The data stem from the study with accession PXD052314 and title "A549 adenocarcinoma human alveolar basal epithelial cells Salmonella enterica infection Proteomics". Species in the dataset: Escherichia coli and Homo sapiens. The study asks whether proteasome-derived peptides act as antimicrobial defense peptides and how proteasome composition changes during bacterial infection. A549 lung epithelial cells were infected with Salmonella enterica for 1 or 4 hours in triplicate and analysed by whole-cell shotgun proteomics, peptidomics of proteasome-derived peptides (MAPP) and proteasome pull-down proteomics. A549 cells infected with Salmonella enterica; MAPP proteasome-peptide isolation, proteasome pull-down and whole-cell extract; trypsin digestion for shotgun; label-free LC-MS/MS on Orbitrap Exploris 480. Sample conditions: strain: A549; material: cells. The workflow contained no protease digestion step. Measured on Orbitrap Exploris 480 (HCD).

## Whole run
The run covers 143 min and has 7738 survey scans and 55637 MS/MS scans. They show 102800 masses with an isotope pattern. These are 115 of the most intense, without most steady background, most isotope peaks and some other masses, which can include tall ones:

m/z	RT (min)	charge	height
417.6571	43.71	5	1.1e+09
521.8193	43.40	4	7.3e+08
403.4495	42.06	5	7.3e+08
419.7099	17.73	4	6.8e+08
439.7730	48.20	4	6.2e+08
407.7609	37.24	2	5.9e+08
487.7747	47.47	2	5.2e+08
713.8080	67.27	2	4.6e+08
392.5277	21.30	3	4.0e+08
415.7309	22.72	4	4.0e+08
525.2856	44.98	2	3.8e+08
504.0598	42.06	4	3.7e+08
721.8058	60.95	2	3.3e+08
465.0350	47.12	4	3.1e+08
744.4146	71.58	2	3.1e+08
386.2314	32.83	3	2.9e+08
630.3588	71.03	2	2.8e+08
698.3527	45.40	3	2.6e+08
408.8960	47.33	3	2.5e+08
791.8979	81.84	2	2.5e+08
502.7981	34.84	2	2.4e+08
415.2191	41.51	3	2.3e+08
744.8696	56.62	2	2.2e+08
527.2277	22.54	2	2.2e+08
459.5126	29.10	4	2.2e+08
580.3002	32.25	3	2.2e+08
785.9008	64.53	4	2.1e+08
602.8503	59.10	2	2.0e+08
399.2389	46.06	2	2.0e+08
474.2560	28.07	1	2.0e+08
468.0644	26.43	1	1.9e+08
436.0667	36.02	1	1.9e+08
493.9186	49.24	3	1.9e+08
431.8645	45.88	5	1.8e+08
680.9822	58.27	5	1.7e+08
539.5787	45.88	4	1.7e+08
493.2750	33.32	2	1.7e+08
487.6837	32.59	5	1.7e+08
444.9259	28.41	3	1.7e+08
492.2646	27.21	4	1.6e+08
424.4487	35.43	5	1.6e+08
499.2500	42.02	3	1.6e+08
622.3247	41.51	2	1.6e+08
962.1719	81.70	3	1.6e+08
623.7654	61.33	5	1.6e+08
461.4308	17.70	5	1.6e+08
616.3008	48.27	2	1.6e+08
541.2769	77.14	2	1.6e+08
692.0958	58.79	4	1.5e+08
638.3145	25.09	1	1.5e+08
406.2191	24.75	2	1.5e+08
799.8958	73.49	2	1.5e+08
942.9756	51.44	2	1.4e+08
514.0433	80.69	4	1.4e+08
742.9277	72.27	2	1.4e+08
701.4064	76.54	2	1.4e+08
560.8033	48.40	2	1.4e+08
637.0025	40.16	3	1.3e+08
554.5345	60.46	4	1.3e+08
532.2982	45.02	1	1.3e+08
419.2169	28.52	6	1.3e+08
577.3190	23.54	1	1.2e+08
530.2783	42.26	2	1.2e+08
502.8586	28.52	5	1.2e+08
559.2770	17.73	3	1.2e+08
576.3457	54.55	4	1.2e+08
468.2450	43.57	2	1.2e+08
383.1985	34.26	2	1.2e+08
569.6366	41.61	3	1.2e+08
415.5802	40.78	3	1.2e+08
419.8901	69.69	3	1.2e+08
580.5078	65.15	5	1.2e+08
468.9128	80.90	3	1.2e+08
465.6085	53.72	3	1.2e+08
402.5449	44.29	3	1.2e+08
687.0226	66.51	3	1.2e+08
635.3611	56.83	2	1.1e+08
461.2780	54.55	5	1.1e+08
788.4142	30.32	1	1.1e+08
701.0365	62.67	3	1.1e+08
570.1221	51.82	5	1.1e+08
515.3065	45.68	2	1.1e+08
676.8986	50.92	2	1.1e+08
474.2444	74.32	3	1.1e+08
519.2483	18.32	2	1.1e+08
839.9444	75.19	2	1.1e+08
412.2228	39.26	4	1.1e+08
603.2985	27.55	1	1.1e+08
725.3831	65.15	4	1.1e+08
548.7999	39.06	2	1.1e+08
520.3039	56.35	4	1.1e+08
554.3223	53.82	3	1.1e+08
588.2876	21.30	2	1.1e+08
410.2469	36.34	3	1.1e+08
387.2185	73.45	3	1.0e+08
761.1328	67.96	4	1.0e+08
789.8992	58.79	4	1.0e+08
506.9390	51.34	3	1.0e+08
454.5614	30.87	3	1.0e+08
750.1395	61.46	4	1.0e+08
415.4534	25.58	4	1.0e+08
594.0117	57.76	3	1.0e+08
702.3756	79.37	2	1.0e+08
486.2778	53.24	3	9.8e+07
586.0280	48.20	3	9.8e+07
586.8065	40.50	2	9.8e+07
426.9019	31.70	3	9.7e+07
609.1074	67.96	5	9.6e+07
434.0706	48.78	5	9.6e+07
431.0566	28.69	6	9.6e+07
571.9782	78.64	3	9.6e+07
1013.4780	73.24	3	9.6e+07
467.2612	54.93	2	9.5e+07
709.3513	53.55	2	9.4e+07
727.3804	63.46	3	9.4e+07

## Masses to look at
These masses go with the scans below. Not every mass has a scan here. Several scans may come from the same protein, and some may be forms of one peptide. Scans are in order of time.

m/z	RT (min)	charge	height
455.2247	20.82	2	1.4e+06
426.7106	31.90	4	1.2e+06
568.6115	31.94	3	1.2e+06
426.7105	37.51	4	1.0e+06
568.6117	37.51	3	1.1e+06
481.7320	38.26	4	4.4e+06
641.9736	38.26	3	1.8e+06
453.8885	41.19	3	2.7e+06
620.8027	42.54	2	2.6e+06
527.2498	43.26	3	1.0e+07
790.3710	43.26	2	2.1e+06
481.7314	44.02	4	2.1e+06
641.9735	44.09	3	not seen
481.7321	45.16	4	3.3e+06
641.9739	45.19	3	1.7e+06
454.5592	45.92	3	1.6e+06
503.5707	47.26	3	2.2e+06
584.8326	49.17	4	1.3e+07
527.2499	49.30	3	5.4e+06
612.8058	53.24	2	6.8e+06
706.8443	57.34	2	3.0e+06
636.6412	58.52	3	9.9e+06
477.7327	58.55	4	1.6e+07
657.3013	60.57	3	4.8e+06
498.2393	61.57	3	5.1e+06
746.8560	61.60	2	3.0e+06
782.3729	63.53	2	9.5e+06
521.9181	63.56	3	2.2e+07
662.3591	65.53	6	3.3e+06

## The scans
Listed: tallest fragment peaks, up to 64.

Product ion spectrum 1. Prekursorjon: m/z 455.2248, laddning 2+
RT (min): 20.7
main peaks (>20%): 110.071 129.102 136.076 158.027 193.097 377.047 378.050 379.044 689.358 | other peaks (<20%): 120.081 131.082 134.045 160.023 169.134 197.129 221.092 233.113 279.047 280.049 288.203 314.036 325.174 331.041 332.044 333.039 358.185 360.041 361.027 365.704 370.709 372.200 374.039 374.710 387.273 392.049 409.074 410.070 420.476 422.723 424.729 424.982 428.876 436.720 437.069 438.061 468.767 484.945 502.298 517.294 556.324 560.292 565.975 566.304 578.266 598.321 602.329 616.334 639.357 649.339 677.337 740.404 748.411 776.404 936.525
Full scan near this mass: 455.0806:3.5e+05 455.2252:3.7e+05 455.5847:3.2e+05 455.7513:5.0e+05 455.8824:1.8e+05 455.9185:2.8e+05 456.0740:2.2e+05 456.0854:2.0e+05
First choice: GYSNRVVD
Conf.: confident
From: Glyceraldehyde-3-phosphate dehydrogenase (GAPDH, P04406)
Annotation:
mz,ion
134.045,y1
136.076,Imm-Y
193.097,a2
221.092,b2
233.113,y2
358.185,internal SNR
578.266,b5
602.329,y5
649.339,a6
677.337,b6
689.358,y6
748.411,a7
776.404,b7
Likely also present: GRSRSAQEPARKKQDPPVTHDLRV (6+), giving y3 387.273, y4 502.298, y5 639.357, y6 740.404, y8 936.525

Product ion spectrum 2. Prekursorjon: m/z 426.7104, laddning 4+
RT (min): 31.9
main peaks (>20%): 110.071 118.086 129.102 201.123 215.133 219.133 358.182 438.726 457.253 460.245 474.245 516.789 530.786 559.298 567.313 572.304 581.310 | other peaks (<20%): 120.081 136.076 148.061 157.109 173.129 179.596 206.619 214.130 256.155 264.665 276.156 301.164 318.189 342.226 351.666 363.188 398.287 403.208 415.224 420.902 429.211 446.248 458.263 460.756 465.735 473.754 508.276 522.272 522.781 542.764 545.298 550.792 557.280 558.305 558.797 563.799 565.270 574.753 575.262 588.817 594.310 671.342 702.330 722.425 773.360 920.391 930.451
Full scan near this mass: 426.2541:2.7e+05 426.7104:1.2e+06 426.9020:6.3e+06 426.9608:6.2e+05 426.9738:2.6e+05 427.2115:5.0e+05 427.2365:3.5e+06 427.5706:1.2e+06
First choice: SNRVVDLM(ox)AHMASKE
Conf.: probable
From: Glyceraldehyde-3-phosphate dehydrogenase (GAPDH, P04406)
Annotation:
mz,ion
110.071,Imm-H
148.061,y1
179.596,b3++
276.156,y2
351.666,y6++
358.182,b3
363.188,y3
457.253,b4
565.270,y5
574.753,y10++
671.342,b6
702.330,y6
773.360,y7
920.391,y8

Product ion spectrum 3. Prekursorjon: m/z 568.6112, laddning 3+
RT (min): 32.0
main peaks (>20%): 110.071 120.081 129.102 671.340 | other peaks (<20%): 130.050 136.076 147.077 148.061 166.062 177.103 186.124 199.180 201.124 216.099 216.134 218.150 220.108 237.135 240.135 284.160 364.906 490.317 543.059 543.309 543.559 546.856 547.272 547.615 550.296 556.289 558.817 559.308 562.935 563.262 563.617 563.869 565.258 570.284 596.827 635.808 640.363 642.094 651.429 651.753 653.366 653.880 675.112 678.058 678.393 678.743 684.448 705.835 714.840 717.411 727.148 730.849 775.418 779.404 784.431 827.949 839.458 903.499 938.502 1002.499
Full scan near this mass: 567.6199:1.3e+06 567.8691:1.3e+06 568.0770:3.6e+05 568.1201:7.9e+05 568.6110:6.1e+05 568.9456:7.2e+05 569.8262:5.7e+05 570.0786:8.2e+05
Same neutral mass as scan 2, in a different charge state and at about the same time. Recurring here: that scan's b6, y1 and y5.
First choice: SNRVVDLM(ox)AHMASKE
Conf.: confident
From: Glyceraldehyde-3-phosphate dehydrogenase (GAPDH, P04406)
Annotation:
mz,ion
110.071,Imm-H
130.050,y1-H2O
148.061,y1
562.935,precursor-NH3+++
565.258,y5
570.284,b10++
635.808,b11++
671.340,b6
705.835,b13-H2O++
714.840,b13++
784.431,b7
938.502,b9-CH4SO
1002.499,b9

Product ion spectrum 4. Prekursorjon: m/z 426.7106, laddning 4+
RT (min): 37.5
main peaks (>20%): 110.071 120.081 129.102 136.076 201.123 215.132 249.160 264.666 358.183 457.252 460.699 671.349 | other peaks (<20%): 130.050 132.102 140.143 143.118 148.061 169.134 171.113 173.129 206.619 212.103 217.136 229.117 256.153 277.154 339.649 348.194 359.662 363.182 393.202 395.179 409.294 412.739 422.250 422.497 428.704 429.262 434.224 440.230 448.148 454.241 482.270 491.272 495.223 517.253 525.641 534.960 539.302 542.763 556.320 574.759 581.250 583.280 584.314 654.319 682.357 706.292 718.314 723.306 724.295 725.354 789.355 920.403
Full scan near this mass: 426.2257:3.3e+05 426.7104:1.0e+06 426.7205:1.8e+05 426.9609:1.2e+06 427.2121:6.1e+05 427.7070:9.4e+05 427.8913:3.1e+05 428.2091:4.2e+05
Same precursor as scan 2, but 6 min later. A modification may sit on another residue here, which would move the fragments between the two sites. The peaks in common include scan 2's b3, b4, b6, y1, y3, y8 and y10++.
First choice: SNRVVDLMAHM(ox)ASKE
Conf.: confident
From: Glyceraldehyde-3-phosphate dehydrogenase (GAPDH, P04406)
Annotation:
mz,ion
110.071,Imm-H
130.050,y1-H2O
148.061,y1
358.183,b3
359.662,y6++
363.182,y3
395.179,y7++
428.704,y8-CH4SO++
434.224,y4
440.230,b4-NH3
457.252,b4
460.699,y8++
517.253,y9++
539.302,b5-NH3
556.320,b5
574.759,y10++
581.250,y5
654.319,b6-NH3
671.349,b6
718.314,y6
725.354,y7-CH4SO
789.355,y7
920.403,y8

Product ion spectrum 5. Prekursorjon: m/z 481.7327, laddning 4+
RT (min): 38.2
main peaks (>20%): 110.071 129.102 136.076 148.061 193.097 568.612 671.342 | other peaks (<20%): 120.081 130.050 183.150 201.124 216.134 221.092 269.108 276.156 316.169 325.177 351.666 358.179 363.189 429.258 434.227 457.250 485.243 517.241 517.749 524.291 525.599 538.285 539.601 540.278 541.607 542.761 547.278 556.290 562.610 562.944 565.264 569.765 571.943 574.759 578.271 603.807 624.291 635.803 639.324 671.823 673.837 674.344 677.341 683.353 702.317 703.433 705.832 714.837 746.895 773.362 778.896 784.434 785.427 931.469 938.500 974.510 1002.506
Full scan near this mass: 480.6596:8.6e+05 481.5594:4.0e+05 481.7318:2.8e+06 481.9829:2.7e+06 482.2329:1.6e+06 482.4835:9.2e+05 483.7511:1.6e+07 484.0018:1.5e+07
Against scan 4, the neutral mass is about 220.09 Da heavier. The peaks in common include scan 4's y1, y3, y4, y9++ and y10++. Moved by the same mass: scan 4's b3 to 578.271 (b5 here), b4 to 677.341 (b6 here).
First choice: GYSNRVVDLM(ox)AHMASKE
Conf.: confident
From: Glyceraldehyde-3-phosphate dehydrogenase (GAPDH, P04406)
Annotation:
mz,ion
110.071,Imm-H
130.050,y1-H2O
136.076,Imm-Y
148.061,y1
193.097,a2
216.134,internal SK
221.092,b2
269.108,internal HM
276.156,y2
351.666,y6++
363.189,y3
434.227,y4
457.250,internal SNRV
485.243,y9-CH4SO++
517.241,y9++
539.601,y14+++
542.761,y10-CH4SO++
565.264,y5
568.612,y15+++
574.759,y10++
578.271,b5
624.291,y11++
671.823,b12-NH3++
673.837,y12++
674.344,y12++ isotope
677.341,b6
702.317,y6
773.362,y7

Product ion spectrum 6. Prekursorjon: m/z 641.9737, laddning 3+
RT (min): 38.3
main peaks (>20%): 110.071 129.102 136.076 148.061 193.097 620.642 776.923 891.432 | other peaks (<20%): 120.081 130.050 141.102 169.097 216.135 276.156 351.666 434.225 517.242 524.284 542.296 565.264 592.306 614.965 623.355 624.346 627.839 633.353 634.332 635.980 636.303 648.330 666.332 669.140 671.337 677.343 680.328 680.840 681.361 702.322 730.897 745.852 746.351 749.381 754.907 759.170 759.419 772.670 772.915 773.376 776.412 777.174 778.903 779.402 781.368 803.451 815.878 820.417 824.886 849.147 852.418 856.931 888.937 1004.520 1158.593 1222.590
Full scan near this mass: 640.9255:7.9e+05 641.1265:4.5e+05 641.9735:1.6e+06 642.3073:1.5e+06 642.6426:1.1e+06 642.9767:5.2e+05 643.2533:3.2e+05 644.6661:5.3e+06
The same neutral mass as scan 5, in a different charge state and at about the same time. The peaks in common include that scan's y1, y2, y4, y5, y6, y6++, y7 and y9++.
First choice: GYSNRVVDLM(ox)AHMASKE
Conf.: confident
From: Glyceraldehyde-3-phosphate dehydrogenase (GAPDH, P04406)
Annotation:
mz,ion
110.071,Imm-H
130.050,y1-H2O
136.076,Imm-Y
148.061,y1
193.097,a2
216.135,internal SK
276.156,y2
351.666,y6++
434.225,y4
517.242,y9++
565.264,y5
620.642,precursor-CH4SO+++
635.980,precursor-H2O+++
636.303,precursor-NH3+++
677.343,b6
680.328,b12++
702.322,y6
745.852,b13++
746.351,b13++ isotope
773.376,y7
776.412,b7
781.368,b14++
815.878,b15-H2O++
820.417,y15-CH4SO++
824.886,b15++
852.418,y15++
888.937,b16++
891.432,b8
1004.520,b9
1158.593,b11-CH4SO
1222.590,b11

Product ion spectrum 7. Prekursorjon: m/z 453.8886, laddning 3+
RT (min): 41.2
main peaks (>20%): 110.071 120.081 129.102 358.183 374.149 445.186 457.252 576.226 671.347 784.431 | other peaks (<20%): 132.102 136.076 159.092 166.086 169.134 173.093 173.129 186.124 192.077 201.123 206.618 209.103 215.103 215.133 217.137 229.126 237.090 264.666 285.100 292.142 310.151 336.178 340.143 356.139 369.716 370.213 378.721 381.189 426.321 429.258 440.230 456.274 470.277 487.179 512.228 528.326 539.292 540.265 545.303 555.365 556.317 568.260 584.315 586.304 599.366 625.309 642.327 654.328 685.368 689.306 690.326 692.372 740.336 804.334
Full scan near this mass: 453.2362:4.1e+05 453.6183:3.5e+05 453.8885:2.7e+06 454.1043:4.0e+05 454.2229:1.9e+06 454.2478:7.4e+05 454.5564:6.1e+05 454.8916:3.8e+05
Against scan 2, the neutral mass is about 344.17 Da lighter. Recurring here: that scan's b3, b4 and b6. Shifted by that mass: scan 2's y8 to 576.226 (y5 here).
First choice: SNRVVDLMAHM(ox)A
Conf.: confident
From: Glyceraldehyde-3-phosphate dehydrogenase (GAPDH, P04406)
Annotation:
mz,ion
110.071,Imm-H
173.093,y2-CH4SO
209.103,internal AH
215.103,internal VD
237.090,y2
285.100,internal HM(ox)
310.151,y3-CH4SO
336.178,b6++
340.143,internal MAH
356.139,y3-H2O
358.183,b3
374.149,y3
381.189,y4-CH4SO
429.258,a4
440.230,b4-NH3
445.186,y4
457.252,b4
487.179,internal MAHM(ox)
512.228,y5-CH4SO
528.326,a5
539.292,b5-NH3
556.317,b5
576.226,y5
625.309,y6-CH4SO
671.347,b6
689.306,y6
740.336,y7-CH4SO
784.431,b7
804.334,y7

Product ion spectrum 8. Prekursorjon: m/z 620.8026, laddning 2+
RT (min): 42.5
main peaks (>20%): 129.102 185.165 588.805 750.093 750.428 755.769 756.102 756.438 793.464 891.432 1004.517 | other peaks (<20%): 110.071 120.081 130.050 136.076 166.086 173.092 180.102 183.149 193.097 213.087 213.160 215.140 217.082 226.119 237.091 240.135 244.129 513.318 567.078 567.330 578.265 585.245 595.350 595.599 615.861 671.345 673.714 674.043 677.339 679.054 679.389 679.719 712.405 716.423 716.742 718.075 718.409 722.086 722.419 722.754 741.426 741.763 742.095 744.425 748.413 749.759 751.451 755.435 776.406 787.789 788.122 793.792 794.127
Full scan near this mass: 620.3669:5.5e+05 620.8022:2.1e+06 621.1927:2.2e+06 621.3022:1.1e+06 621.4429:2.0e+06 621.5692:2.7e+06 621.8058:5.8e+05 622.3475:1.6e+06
Relative to scan 6, the neutral mass is about 683.31 Da lighter. Shared peaks include scan 6's b6, b7, b8 and b9.
First choice: GYSNRVVDLM(ox)A
Conf.: probable
From: Glyceraldehyde-3-phosphate dehydrogenase (GAPDH, P04406)
Annotation:
mz,ion
136.076,Imm-Y
173.092,y2-CH4SO
193.097,a2
237.091,y2
578.265,b5
588.805,precursor-CH4SO++
677.339,b6
748.413,a7
776.406,b7
891.432,b8
1004.517,b9

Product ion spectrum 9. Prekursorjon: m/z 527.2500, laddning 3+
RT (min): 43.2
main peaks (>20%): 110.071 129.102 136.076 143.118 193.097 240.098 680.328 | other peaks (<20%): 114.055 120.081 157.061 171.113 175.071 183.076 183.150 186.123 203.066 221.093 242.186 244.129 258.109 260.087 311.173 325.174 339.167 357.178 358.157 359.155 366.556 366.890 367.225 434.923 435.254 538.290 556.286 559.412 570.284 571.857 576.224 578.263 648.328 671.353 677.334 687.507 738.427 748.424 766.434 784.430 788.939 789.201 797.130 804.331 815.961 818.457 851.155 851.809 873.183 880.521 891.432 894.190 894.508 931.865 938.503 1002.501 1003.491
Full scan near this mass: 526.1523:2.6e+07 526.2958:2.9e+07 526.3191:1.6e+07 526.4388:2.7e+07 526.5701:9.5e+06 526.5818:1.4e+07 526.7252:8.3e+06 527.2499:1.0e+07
Compared with scan 7, this peptide measures about 220.08 Da heavier. Shared peaks include scan 7's y5 and y7. Moved by the same mass: scan 7's b3 to 578.263 (b5 here), b4 to 677.334 (b6 here), b6 to 891.432 (b8 here).
First choice: GYSNRVVDLM(ox)AHMA
Conf.: probable
Next best: GYSNRVVDLMAHM(ox)A, unlikely
From: Glyceraldehyde-3-phosphate dehydrogenase (GAPDH, P04406)
Annotation (first sequence):
mz,ion
110.071,Imm-H
136.076,Imm-Y
193.097,a2
221.093,b2
339.167,b6++
358.157,y3
576.224,y5
578.263,b5
677.334,b6
680.328,b12++
804.331,y7
891.432,b8

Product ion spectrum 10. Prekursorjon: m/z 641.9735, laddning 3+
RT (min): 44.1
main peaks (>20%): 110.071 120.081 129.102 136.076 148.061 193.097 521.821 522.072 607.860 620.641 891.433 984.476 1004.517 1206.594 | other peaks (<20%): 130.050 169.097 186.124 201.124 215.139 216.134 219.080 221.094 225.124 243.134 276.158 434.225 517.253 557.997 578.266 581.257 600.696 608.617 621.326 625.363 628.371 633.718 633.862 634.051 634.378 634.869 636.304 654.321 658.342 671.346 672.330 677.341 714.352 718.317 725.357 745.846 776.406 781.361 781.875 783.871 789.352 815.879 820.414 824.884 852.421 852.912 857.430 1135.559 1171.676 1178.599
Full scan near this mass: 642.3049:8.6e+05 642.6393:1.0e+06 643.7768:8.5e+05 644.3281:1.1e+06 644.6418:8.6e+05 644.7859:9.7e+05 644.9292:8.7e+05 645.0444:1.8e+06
Same precursor as scan 6, but 6 min later. A modification may sit on another residue here, which would move the fragments between the two sites. Shared peaks include scan 6's b13++, b14++, b15++, y1, y2, y4, y9++ and y15++.
First choice: GYSNRVVDLMAHM(ox)ASKE
Conf.: confident
From: Glyceraldehyde-3-phosphate dehydrogenase (GAPDH, P04406)
Annotation:
mz,ion
110.071,Imm-H
130.050,y1-H2O
136.076,Imm-Y
148.061,y1
193.097,a2
216.134,internal SK
219.080,internal M(ox)A
221.094,b2
276.158,y2
434.225,y4
517.253,y9++
578.266,b5
581.257,y5
620.641,precursor-CH4SO+++
636.304,precursor-NH3+++
654.321,y6-CH4SO
672.330,b12++
677.341,b6
718.317,y6
725.357,y7-CH4SO
745.846,b13++
776.406,b7
781.361,b14++
789.352,y7
815.879,b15-H2O++
820.414,y15-CH4SO++
824.884,b15++
852.421,y15++
891.433,b8
1004.517,b9
1135.559,b10
1178.599,a11
1206.594,b11

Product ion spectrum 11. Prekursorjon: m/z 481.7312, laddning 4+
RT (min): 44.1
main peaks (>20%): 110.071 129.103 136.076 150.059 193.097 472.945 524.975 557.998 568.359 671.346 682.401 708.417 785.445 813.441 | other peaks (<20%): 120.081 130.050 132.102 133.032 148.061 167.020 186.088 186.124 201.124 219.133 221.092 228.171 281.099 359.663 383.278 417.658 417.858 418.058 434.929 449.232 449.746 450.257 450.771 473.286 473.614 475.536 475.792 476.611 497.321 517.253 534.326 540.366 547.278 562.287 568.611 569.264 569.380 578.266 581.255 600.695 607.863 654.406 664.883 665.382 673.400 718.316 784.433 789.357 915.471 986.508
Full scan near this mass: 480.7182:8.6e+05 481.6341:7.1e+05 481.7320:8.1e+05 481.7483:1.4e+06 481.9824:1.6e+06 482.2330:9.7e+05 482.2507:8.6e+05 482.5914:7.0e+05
The same neutral mass as scan 10, at another charge and at about the same time. The peaks in common include that scan's b2, b5, y1, y5, y6 and y7.
First choice: GYSNRVVDLMAHM(ox)ASKE
Conf.: probable
From: Glyceraldehyde-3-phosphate dehydrogenase (GAPDH, P04406)
Annotation:
mz,ion
110.071,Imm-H
130.050,y1-H2O
136.076,Imm-Y
148.061,y1
193.097,a2
221.092,b2
359.663,y6++
568.611,y15+++
578.266,b5
581.255,y5
718.316,y6
789.357,y7
986.508,b9-H2O

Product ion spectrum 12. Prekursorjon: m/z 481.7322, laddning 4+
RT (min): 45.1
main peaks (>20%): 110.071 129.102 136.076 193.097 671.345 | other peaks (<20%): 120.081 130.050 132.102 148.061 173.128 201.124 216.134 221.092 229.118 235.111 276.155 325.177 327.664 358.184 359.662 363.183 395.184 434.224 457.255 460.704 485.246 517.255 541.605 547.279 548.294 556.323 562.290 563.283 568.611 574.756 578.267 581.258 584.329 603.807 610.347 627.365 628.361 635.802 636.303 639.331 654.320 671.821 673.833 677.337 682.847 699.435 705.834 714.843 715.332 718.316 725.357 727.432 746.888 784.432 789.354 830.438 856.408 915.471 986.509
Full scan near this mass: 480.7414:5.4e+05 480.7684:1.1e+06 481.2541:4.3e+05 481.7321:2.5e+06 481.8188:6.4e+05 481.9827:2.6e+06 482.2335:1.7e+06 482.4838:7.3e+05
The same neutral mass as scan 6, at another charge, but 7 min later. A modification may sit on another residue here, which would move the fragments between the two sites. The peaks in common include scan 6's b6, y1, y2 and y4.
First choice: GYSNRVVDLMAHM(ox)ASKE
Conf.: confident
From: Glyceraldehyde-3-phosphate dehydrogenase (GAPDH, P04406)
Annotation:
mz,ion
110.071,Imm-H
130.050,y1-H2O
136.076,Imm-Y
148.061,y1
193.097,a2
201.124,internal DL-CO
216.134,internal SK
221.092,b2
229.118,internal DL
276.155,y2
327.664,y6-CH4SO++
358.184,internal SNR
359.662,y6++
363.183,y3
395.184,y7++
434.224,y4
460.704,y8++
568.611,y15+++
574.756,y10++
578.267,b5
581.258,y5
603.807,b11++
654.320,y6-CH4SO
673.833,y12++
677.337,b6
718.316,y6
725.357,y7-CH4SO
789.354,y7
986.509,b9-H2O

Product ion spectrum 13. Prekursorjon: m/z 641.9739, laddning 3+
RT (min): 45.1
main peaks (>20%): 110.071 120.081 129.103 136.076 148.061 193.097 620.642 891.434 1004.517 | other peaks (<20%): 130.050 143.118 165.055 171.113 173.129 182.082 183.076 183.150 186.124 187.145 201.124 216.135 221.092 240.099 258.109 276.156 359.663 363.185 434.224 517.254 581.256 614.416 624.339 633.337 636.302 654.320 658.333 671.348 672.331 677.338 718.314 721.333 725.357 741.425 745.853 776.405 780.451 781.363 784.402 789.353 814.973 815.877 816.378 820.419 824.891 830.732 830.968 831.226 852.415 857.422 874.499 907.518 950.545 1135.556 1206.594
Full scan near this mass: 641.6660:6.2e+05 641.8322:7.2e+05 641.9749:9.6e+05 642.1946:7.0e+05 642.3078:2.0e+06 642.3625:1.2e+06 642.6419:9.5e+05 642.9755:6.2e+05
Same neutral mass as scan 12, at another charge and at about the same time. The peaks in common include that scan's y1, y2, y3, y4, y5, y6, y6++ and y7.
First choice: GYSNRVVDLMAHM(ox)ASKE
Conf.: confident
From: Glyceraldehyde-3-phosphate dehydrogenase (GAPDH, P04406)
Annotation:
mz,ion
110.071,Imm-H
130.050,y1-H2O
136.076,Imm-Y
148.061,y1
193.097,a2
216.135,internal SK
221.092,b2
276.156,y2
359.663,y6++
363.185,y3
434.224,y4
581.256,y5
620.642,precursor-CH4SO+++
636.302,precursor-NH3+++
654.320,y6-CH4SO
672.331,b12++
677.338,b6
718.314,y6
725.357,y7-CH4SO
745.853,b13++
776.405,b7
781.363,b14++
789.353,y7
815.877,b15-H2O++
816.378,b15-NH3++
820.419,y15-CH4SO++
824.891,b15++
852.415,y15++
891.434,b8
1004.517,b9
1135.556,b10
1206.594,b11

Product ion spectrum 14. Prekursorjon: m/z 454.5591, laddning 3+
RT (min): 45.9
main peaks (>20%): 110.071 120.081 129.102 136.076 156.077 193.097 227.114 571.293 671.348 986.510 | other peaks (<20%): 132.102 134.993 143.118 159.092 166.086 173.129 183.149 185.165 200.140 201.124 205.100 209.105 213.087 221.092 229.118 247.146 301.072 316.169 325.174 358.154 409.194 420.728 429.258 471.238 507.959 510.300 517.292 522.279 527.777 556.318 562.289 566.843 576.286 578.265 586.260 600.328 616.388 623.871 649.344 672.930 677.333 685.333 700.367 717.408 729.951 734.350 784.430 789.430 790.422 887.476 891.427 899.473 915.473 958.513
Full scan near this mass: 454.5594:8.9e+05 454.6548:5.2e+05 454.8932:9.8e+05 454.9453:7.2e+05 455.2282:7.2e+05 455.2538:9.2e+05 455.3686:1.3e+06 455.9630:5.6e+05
Compared with scan 1, the neutral mass is about 452.22 Da heavier. Recurring here: scan 1's b2, b5 and b6. Shifted by that mass: scan 1's y1 to 586.260 (y5 here), y2 to 685.333 (y6 here).
First choice: GYSNRVVDLMAH
Conf.: confident
From: Glyceraldehyde-3-phosphate dehydrogenase (GAPDH, P04406)
Annotation:
mz,ion
110.071,Imm-H
136.076,Imm-Y
156.077,y1
193.097,a2
201.124,internal DL-CO
209.105,y2-H2O
221.092,b2
227.114,y2
229.118,internal DL
316.169,internal LMA
358.154,y3
471.238,y4
527.777,y9++
562.289,y10-H2O++
571.293,y10++
578.265,b5
586.260,y5
649.344,a6
677.333,b6
685.333,y6
891.427,b8
986.510,b9-H2O

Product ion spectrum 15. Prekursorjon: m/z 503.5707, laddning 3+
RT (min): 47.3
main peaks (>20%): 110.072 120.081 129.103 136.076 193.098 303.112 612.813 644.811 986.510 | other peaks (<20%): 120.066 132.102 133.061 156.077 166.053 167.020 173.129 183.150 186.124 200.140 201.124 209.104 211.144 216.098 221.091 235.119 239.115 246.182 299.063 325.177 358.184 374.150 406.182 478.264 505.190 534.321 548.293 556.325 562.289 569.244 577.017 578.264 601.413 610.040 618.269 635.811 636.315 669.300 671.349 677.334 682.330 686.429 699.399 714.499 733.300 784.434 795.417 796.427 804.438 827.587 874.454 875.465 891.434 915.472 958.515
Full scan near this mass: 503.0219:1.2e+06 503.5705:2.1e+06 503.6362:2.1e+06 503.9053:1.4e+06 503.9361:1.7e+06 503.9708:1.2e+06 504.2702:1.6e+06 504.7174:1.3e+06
Compared with scan 9, this peptide measures about 71.04 Da lighter. Shared peaks include scan 9's b2, b5, b6 and b8. Moved by the same mass: that scan's y5 to 505.190 (y4 here), y7 to 733.300 (y6 here).
First choice: GYSNRVVDLMAHM(ox)
Conf.: confident
From: Glyceraldehyde-3-phosphate dehydrogenase (GAPDH, P04406)
Annotation:
mz,ion
110.072,Imm-H
136.076,Imm-Y
166.053,y1
193.098,a2
209.104,internal AH
221.091,b2
239.115,y2-CH4SO
303.112,y2
358.184,internal SNR
374.150,y3
505.190,y4
578.264,b5
612.813,y11-CH4SO++
618.269,y5
635.811,y11-H2O++
636.315,y11-H2O++ isotope
644.811,y11++
669.300,y6-CH4SO
677.334,b6
733.300,y6
891.434,b8
986.510,b9-H2O
Likely also present: HPGNYLIIKQVKV (3+), giving b2 235.119, y2 246.182, b4 406.182, b5 569.244, b6 682.330, b7 795.417

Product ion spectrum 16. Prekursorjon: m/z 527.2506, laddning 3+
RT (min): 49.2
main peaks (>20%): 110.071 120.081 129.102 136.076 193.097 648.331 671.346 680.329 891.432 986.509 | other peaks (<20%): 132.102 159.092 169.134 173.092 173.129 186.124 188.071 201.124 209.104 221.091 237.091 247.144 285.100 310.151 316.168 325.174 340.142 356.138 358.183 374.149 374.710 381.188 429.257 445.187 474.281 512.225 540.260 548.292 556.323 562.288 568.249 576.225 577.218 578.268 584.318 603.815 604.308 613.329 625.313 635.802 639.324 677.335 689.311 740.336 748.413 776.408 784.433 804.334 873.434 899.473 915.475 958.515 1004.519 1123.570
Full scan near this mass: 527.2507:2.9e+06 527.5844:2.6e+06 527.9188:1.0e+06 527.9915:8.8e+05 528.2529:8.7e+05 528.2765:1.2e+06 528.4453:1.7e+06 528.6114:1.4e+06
Same precursor as scan 9, but 6 min later. A modification may sit on another residue here, which would move the fragments between the two sites. Recurring here: scan 9's b2, b5, b6, b8, y5 and y7.
First choice: GYSNRVVDLMAHM(ox)A
Conf.: confident
From: Glyceraldehyde-3-phosphate dehydrogenase (GAPDH, P04406)
Annotation:
mz,ion
110.071,Imm-H
136.076,Imm-Y
173.092,y2-CH4SO
193.097,a2
209.104,internal AH
221.091,b2
237.091,y2
285.100,internal HM(ox)
310.151,y3-CH4SO
316.168,internal LMA
340.142,internal MAH
356.138,y3-H2O
358.183,internal SNR
374.149,y3
381.188,y4-CH4SO
445.187,y4
512.225,y5-CH4SO
576.225,y5
578.268,b5
625.313,y6-CH4SO
648.331,y12-CH4SO++
677.335,b6
680.329,y12++
689.311,y6
740.336,y7-CH4SO
748.413,a7
776.408,b7
804.334,y7
891.432,b8
986.509,b9-H2O
1004.519,b9

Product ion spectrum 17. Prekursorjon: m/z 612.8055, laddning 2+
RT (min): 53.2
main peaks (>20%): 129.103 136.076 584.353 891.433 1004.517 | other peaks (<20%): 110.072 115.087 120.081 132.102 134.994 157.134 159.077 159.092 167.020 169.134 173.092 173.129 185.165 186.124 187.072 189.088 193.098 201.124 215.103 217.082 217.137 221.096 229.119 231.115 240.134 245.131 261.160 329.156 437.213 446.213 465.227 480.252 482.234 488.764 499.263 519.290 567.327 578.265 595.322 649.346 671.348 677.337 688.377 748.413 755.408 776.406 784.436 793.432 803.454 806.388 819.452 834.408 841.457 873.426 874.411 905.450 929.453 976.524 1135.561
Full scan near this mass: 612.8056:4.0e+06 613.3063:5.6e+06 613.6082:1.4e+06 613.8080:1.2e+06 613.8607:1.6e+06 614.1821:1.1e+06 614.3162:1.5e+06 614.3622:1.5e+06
Relative to scan 8, the neutral mass is about 15.99 Da lighter. The peaks in common include that scan's b5, b6, b7, b8 and b9.
First choice: GYSNRVVDLMA
Conf.: confident
From: Glyceraldehyde-3-phosphate dehydrogenase (GAPDH, P04406)
Annotation:
mz,ion
136.076,Imm-Y
193.098,a2
201.124,internal DL-CO
215.103,internal VD
217.137,internal LM-CO
221.096,b2
229.119,internal DL
245.131,internal LM
437.213,b8-H2O++
446.213,b8++
578.265,b5
649.346,a6
677.337,b6
748.413,a7
776.406,b7
803.454,y7
873.426,b8-H2O
874.411,b8-NH3
891.433,b8
976.524,a9
1004.517,b9
1135.561,b10

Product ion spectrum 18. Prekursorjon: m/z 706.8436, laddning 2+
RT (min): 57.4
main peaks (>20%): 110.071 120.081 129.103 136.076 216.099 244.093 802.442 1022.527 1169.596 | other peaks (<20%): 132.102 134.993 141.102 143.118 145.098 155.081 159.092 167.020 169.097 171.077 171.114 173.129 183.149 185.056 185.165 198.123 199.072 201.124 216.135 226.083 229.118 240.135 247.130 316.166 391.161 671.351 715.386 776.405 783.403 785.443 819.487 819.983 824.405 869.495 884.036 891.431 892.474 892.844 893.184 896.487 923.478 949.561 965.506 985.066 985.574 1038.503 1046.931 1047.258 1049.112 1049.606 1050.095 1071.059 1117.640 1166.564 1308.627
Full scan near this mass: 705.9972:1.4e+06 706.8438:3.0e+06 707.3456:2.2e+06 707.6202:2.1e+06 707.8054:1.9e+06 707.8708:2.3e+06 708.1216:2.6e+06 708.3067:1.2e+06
First choice: NEFGYSNRVVDL
Conf.: confident
From: Glyceraldehyde-3-phosphate dehydrogenase (GAPDH, P04406)
Annotation:
mz,ion
120.081,Imm-F
132.102,y1
136.076,Imm-Y
216.099,a2
226.083,b2-H2O
229.118,y2-H2O
244.093,b2
247.130,y2
391.161,b3
802.442,y7
965.506,y8
1022.527,y9
1166.564,b10
1169.596,y10

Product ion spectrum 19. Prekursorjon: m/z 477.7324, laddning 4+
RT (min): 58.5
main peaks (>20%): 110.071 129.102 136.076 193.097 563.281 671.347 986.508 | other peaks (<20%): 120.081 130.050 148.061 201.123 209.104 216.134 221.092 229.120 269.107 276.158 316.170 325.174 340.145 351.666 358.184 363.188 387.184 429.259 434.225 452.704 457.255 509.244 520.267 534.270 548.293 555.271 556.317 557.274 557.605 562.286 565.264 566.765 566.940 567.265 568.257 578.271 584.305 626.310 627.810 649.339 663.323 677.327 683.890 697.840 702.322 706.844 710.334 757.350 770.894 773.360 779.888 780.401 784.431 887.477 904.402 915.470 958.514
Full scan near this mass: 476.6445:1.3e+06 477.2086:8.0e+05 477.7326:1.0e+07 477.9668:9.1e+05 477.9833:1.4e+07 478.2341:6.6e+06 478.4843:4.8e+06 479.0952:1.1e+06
Against scan 11, this peptide measures about 16.00 Da lighter. The peaks in common include that scan's b2, b5 and y1. Moved by the same mass, divided by the ion's charge: that scan's y5 to 565.264, y6 to 702.322, y6++ to 351.666, y7 to 773.360, y15+++ to 563.281.
First choice: GYSNRVVDLMAHMASKE
Conf.: confident
From: Glyceraldehyde-3-phosphate dehydrogenase (GAPDH, P04406)
Annotation:
mz,ion
110.071,Imm-H
130.050,y1-H2O
136.076,Imm-Y
148.061,y1
193.097,a2
201.123,internal DL-CO
209.104,y4-NH3++
216.134,internal SK
221.092,b2
229.120,internal DL
269.107,internal HM
276.158,y2
316.170,internal LMA
340.145,internal MAH
351.666,y6++
358.184,internal SNR
363.188,y3
387.184,y7++
434.225,y4
452.704,y8++
457.255,internal SNRV
509.244,y9++
534.270,y14+++
563.281,y15+++
565.264,y5
566.765,y10++
567.265,y10++ isotope
578.271,b5
663.323,b12-H2O++
702.322,y6
773.360,y7
904.402,y8
986.508,b9-H2O

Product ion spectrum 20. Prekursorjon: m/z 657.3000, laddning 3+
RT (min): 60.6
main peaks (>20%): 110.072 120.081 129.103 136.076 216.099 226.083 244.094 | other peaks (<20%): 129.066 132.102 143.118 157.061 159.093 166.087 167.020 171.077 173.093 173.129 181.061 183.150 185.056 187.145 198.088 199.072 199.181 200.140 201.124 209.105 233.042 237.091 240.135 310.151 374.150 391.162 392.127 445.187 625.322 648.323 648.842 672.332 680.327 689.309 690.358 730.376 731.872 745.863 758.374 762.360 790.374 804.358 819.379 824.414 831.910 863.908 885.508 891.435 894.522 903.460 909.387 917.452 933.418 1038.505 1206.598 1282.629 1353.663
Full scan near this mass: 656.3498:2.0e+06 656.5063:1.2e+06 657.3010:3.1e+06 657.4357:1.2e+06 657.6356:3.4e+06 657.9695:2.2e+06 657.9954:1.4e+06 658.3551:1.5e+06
Relative to scan 16, this peptide measures about 390.15 Da heavier. Shared peaks include that scan's y2, y3, y4, y6 and y12++.
First choice: NEFGYSNRVVDLMAHM(ox)A
Conf.: probable
From: Glyceraldehyde-3-phosphate dehydrogenase (GAPDH, P04406)
Annotation:
mz,ion
110.072,Imm-H
120.081,Imm-F
136.076,Imm-Y
173.093,y2-CH4SO
209.105,internal AH
216.099,a2
226.083,b2-H2O
237.091,y2
244.094,b2
310.151,y3-CH4SO
374.150,y3
391.162,b3
445.187,y4
680.327,y12++
689.309,y6
758.374,y14-CH4SO++
790.374,y14++
831.910,y15-CH4SO++
863.908,y15++

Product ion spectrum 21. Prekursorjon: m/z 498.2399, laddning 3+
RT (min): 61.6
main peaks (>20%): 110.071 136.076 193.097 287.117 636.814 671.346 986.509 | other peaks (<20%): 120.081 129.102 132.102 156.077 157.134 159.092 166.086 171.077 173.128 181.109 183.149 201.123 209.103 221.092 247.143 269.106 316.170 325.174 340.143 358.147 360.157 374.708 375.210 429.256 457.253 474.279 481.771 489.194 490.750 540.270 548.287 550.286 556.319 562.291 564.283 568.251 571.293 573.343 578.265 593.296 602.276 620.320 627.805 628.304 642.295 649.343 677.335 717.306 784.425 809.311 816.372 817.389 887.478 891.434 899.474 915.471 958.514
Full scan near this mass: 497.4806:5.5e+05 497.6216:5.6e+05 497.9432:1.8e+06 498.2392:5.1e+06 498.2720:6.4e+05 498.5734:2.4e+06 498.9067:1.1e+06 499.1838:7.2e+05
Relative to scan 15, the neutral mass is about 15.99 Da lighter. The peaks in common include scan 15's b2, b5, b6 and b8. Shifted by that mass, divided by the ion's charge: scan 15's y2 to 287.117, y4 to 489.194, y5 to 602.276, y6 to 717.306, y11++ to 636.814.
First choice: GYSNRVVDLMAHM
Conf.: confident
From: Glyceraldehyde-3-phosphate dehydrogenase (GAPDH, P04406)
Annotation:
mz,ion
110.071,Imm-H
136.076,Imm-Y
181.109,internal AH-CO
193.097,a2
209.103,internal AH
221.092,b2
269.106,y2-H2O
287.117,y2
316.170,internal LMA
340.143,y3-H2O
360.157,internal DLM
457.253,internal SNRV
489.194,y4
578.265,b5
593.296,y10++
602.276,y5
627.805,y11-H2O++
628.304,y11-NH3++
636.814,y11++
649.343,a6
677.335,b6
717.306,y6
816.372,y7
891.434,b8
986.509,b9-H2O

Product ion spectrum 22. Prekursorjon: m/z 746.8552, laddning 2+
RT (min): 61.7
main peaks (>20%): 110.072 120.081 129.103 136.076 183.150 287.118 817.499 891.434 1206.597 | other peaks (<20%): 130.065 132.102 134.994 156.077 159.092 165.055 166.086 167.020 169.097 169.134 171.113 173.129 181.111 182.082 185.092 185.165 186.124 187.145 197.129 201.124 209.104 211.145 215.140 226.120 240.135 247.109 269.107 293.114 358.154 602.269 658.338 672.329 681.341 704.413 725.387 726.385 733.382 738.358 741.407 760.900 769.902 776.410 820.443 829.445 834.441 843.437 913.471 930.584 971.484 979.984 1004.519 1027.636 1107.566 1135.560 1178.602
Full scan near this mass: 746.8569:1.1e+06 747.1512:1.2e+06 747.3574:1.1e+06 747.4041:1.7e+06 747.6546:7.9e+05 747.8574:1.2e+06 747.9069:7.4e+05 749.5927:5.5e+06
Relative to scan 15, the neutral mass is about 15.99 Da lighter. Recurring here: scan 15's b8. Shifted by that mass: scan 15's y2 to 287.118, y3 to 358.154.
First choice: GYSNRVVDLMAHM
Conf.: confident
From: Glyceraldehyde-3-phosphate dehydrogenase (GAPDH, P04406)
Annotation:
mz,ion
110.072,Imm-H
136.076,Imm-Y
269.107,y2-H2O
287.118,y2
358.154,y3
672.329,b12++
776.410,b7
891.434,b8
1004.519,b9
1107.566,a10
1135.560,b10
1178.602,a11
1206.597,b11

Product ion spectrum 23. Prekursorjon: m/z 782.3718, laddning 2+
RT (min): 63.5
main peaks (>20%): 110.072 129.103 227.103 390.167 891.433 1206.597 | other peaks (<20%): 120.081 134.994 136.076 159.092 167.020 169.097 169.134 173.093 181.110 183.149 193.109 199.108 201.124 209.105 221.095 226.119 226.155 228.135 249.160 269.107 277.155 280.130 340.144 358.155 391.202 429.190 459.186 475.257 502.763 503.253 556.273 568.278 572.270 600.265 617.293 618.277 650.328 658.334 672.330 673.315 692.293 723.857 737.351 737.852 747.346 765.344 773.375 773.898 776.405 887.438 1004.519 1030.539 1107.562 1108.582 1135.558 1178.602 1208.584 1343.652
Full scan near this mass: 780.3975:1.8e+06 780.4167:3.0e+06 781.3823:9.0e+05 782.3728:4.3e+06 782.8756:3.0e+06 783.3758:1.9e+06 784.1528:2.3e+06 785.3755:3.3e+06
Relative to scan 9, the neutral mass is about 16.00 Da lighter. The peaks in common include scan 9's b2, b8 and y3. Moved by the same mass, divided by the ion's charge: that scan's b12++ to 672.330.
First choice: GYSNRVVDLMAHMA
Conf.: confident
From: Glyceraldehyde-3-phosphate dehydrogenase (GAPDH, P04406)
Annotation:
mz,ion
110.072,Imm-H
136.076,Imm-Y
181.110,internal AH-CO
209.105,internal AH
221.095,b2
269.107,internal HM
280.130,a3
340.144,y3-H2O
358.155,y3
429.190,y4
502.763,b9++
568.278,b10++
672.330,b12++
673.315,y6
737.852,b13++
773.375,precursor-H2O++
776.405,b7
891.433,b8
1004.519,b9
1107.562,a10
1135.558,b10
1178.602,a11
1206.597,b11
1343.652,b12

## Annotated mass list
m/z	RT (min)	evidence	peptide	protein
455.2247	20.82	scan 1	GYSNRVVD	GAPDH
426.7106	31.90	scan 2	SNRVVDLM(ox)AHMASKE	GAPDH
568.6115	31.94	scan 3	SNRVVDLM(ox)AHMASKE	GAPDH
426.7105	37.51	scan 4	SNRVVDLMAHM(ox)ASKE	GAPDH
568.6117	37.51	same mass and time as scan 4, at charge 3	SNRVVDLMAHM(ox)ASKE	GAPDH
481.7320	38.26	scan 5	GYSNRVVDLM(ox)AHMASKE	GAPDH
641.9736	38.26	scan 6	GYSNRVVDLM(ox)AHMASKE	GAPDH
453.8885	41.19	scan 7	SNRVVDLMAHM(ox)A	GAPDH
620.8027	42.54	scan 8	GYSNRVVDLM(ox)A	GAPDH
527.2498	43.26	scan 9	GYSNRVVDLM(ox)AHMA (site uncertain)	GAPDH
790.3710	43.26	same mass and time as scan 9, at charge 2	GYSNRVVDLM(ox)AHMA (site uncertain)	GAPDH
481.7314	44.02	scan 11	GYSNRVVDLMAHM(ox)ASKE	GAPDH
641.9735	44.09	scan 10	GYSNRVVDLMAHM(ox)ASKE	GAPDH
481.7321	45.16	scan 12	GYSNRVVDLMAHM(ox)ASKE	GAPDH
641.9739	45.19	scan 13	GYSNRVVDLMAHM(ox)ASKE	GAPDH
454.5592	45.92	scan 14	GYSNRVVDLMAH	GAPDH
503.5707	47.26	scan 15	GYSNRVVDLMAHM(ox)	GAPDH
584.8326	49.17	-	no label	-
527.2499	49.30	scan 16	GYSNRVVDLMAHM(ox)A	GAPDH
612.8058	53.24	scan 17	GYSNRVVDLMA	GAPDH
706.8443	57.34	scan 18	NEFGYSNRVVDL	GAPDH
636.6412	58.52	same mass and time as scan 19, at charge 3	GYSNRVVDLMAHMASKE	GAPDH
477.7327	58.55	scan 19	GYSNRVVDLMAHMASKE	GAPDH
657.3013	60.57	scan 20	NEFGYSNRVVDLMAHM(ox)A	GAPDH
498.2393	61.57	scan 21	GYSNRVVDLMAHM	GAPDH
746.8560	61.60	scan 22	GYSNRVVDLMAHM	GAPDH
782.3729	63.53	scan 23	GYSNRVVDLMAHMA	GAPDH
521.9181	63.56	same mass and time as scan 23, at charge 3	GYSNRVVDLMAHMA	GAPDH
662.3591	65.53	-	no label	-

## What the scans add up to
- Scans 1, 2, 3, 4, 5, 6, 7, 8, 9, 10, 11, 12, 13, 14, 15, 16, 17, 18, 19, 20, 21, 22 and 23: 10 peptides of Glyceraldehyde-3-phosphate dehydrogenase (GAPDH, P04406). These scans cover residues 316-335 of its 335 residues.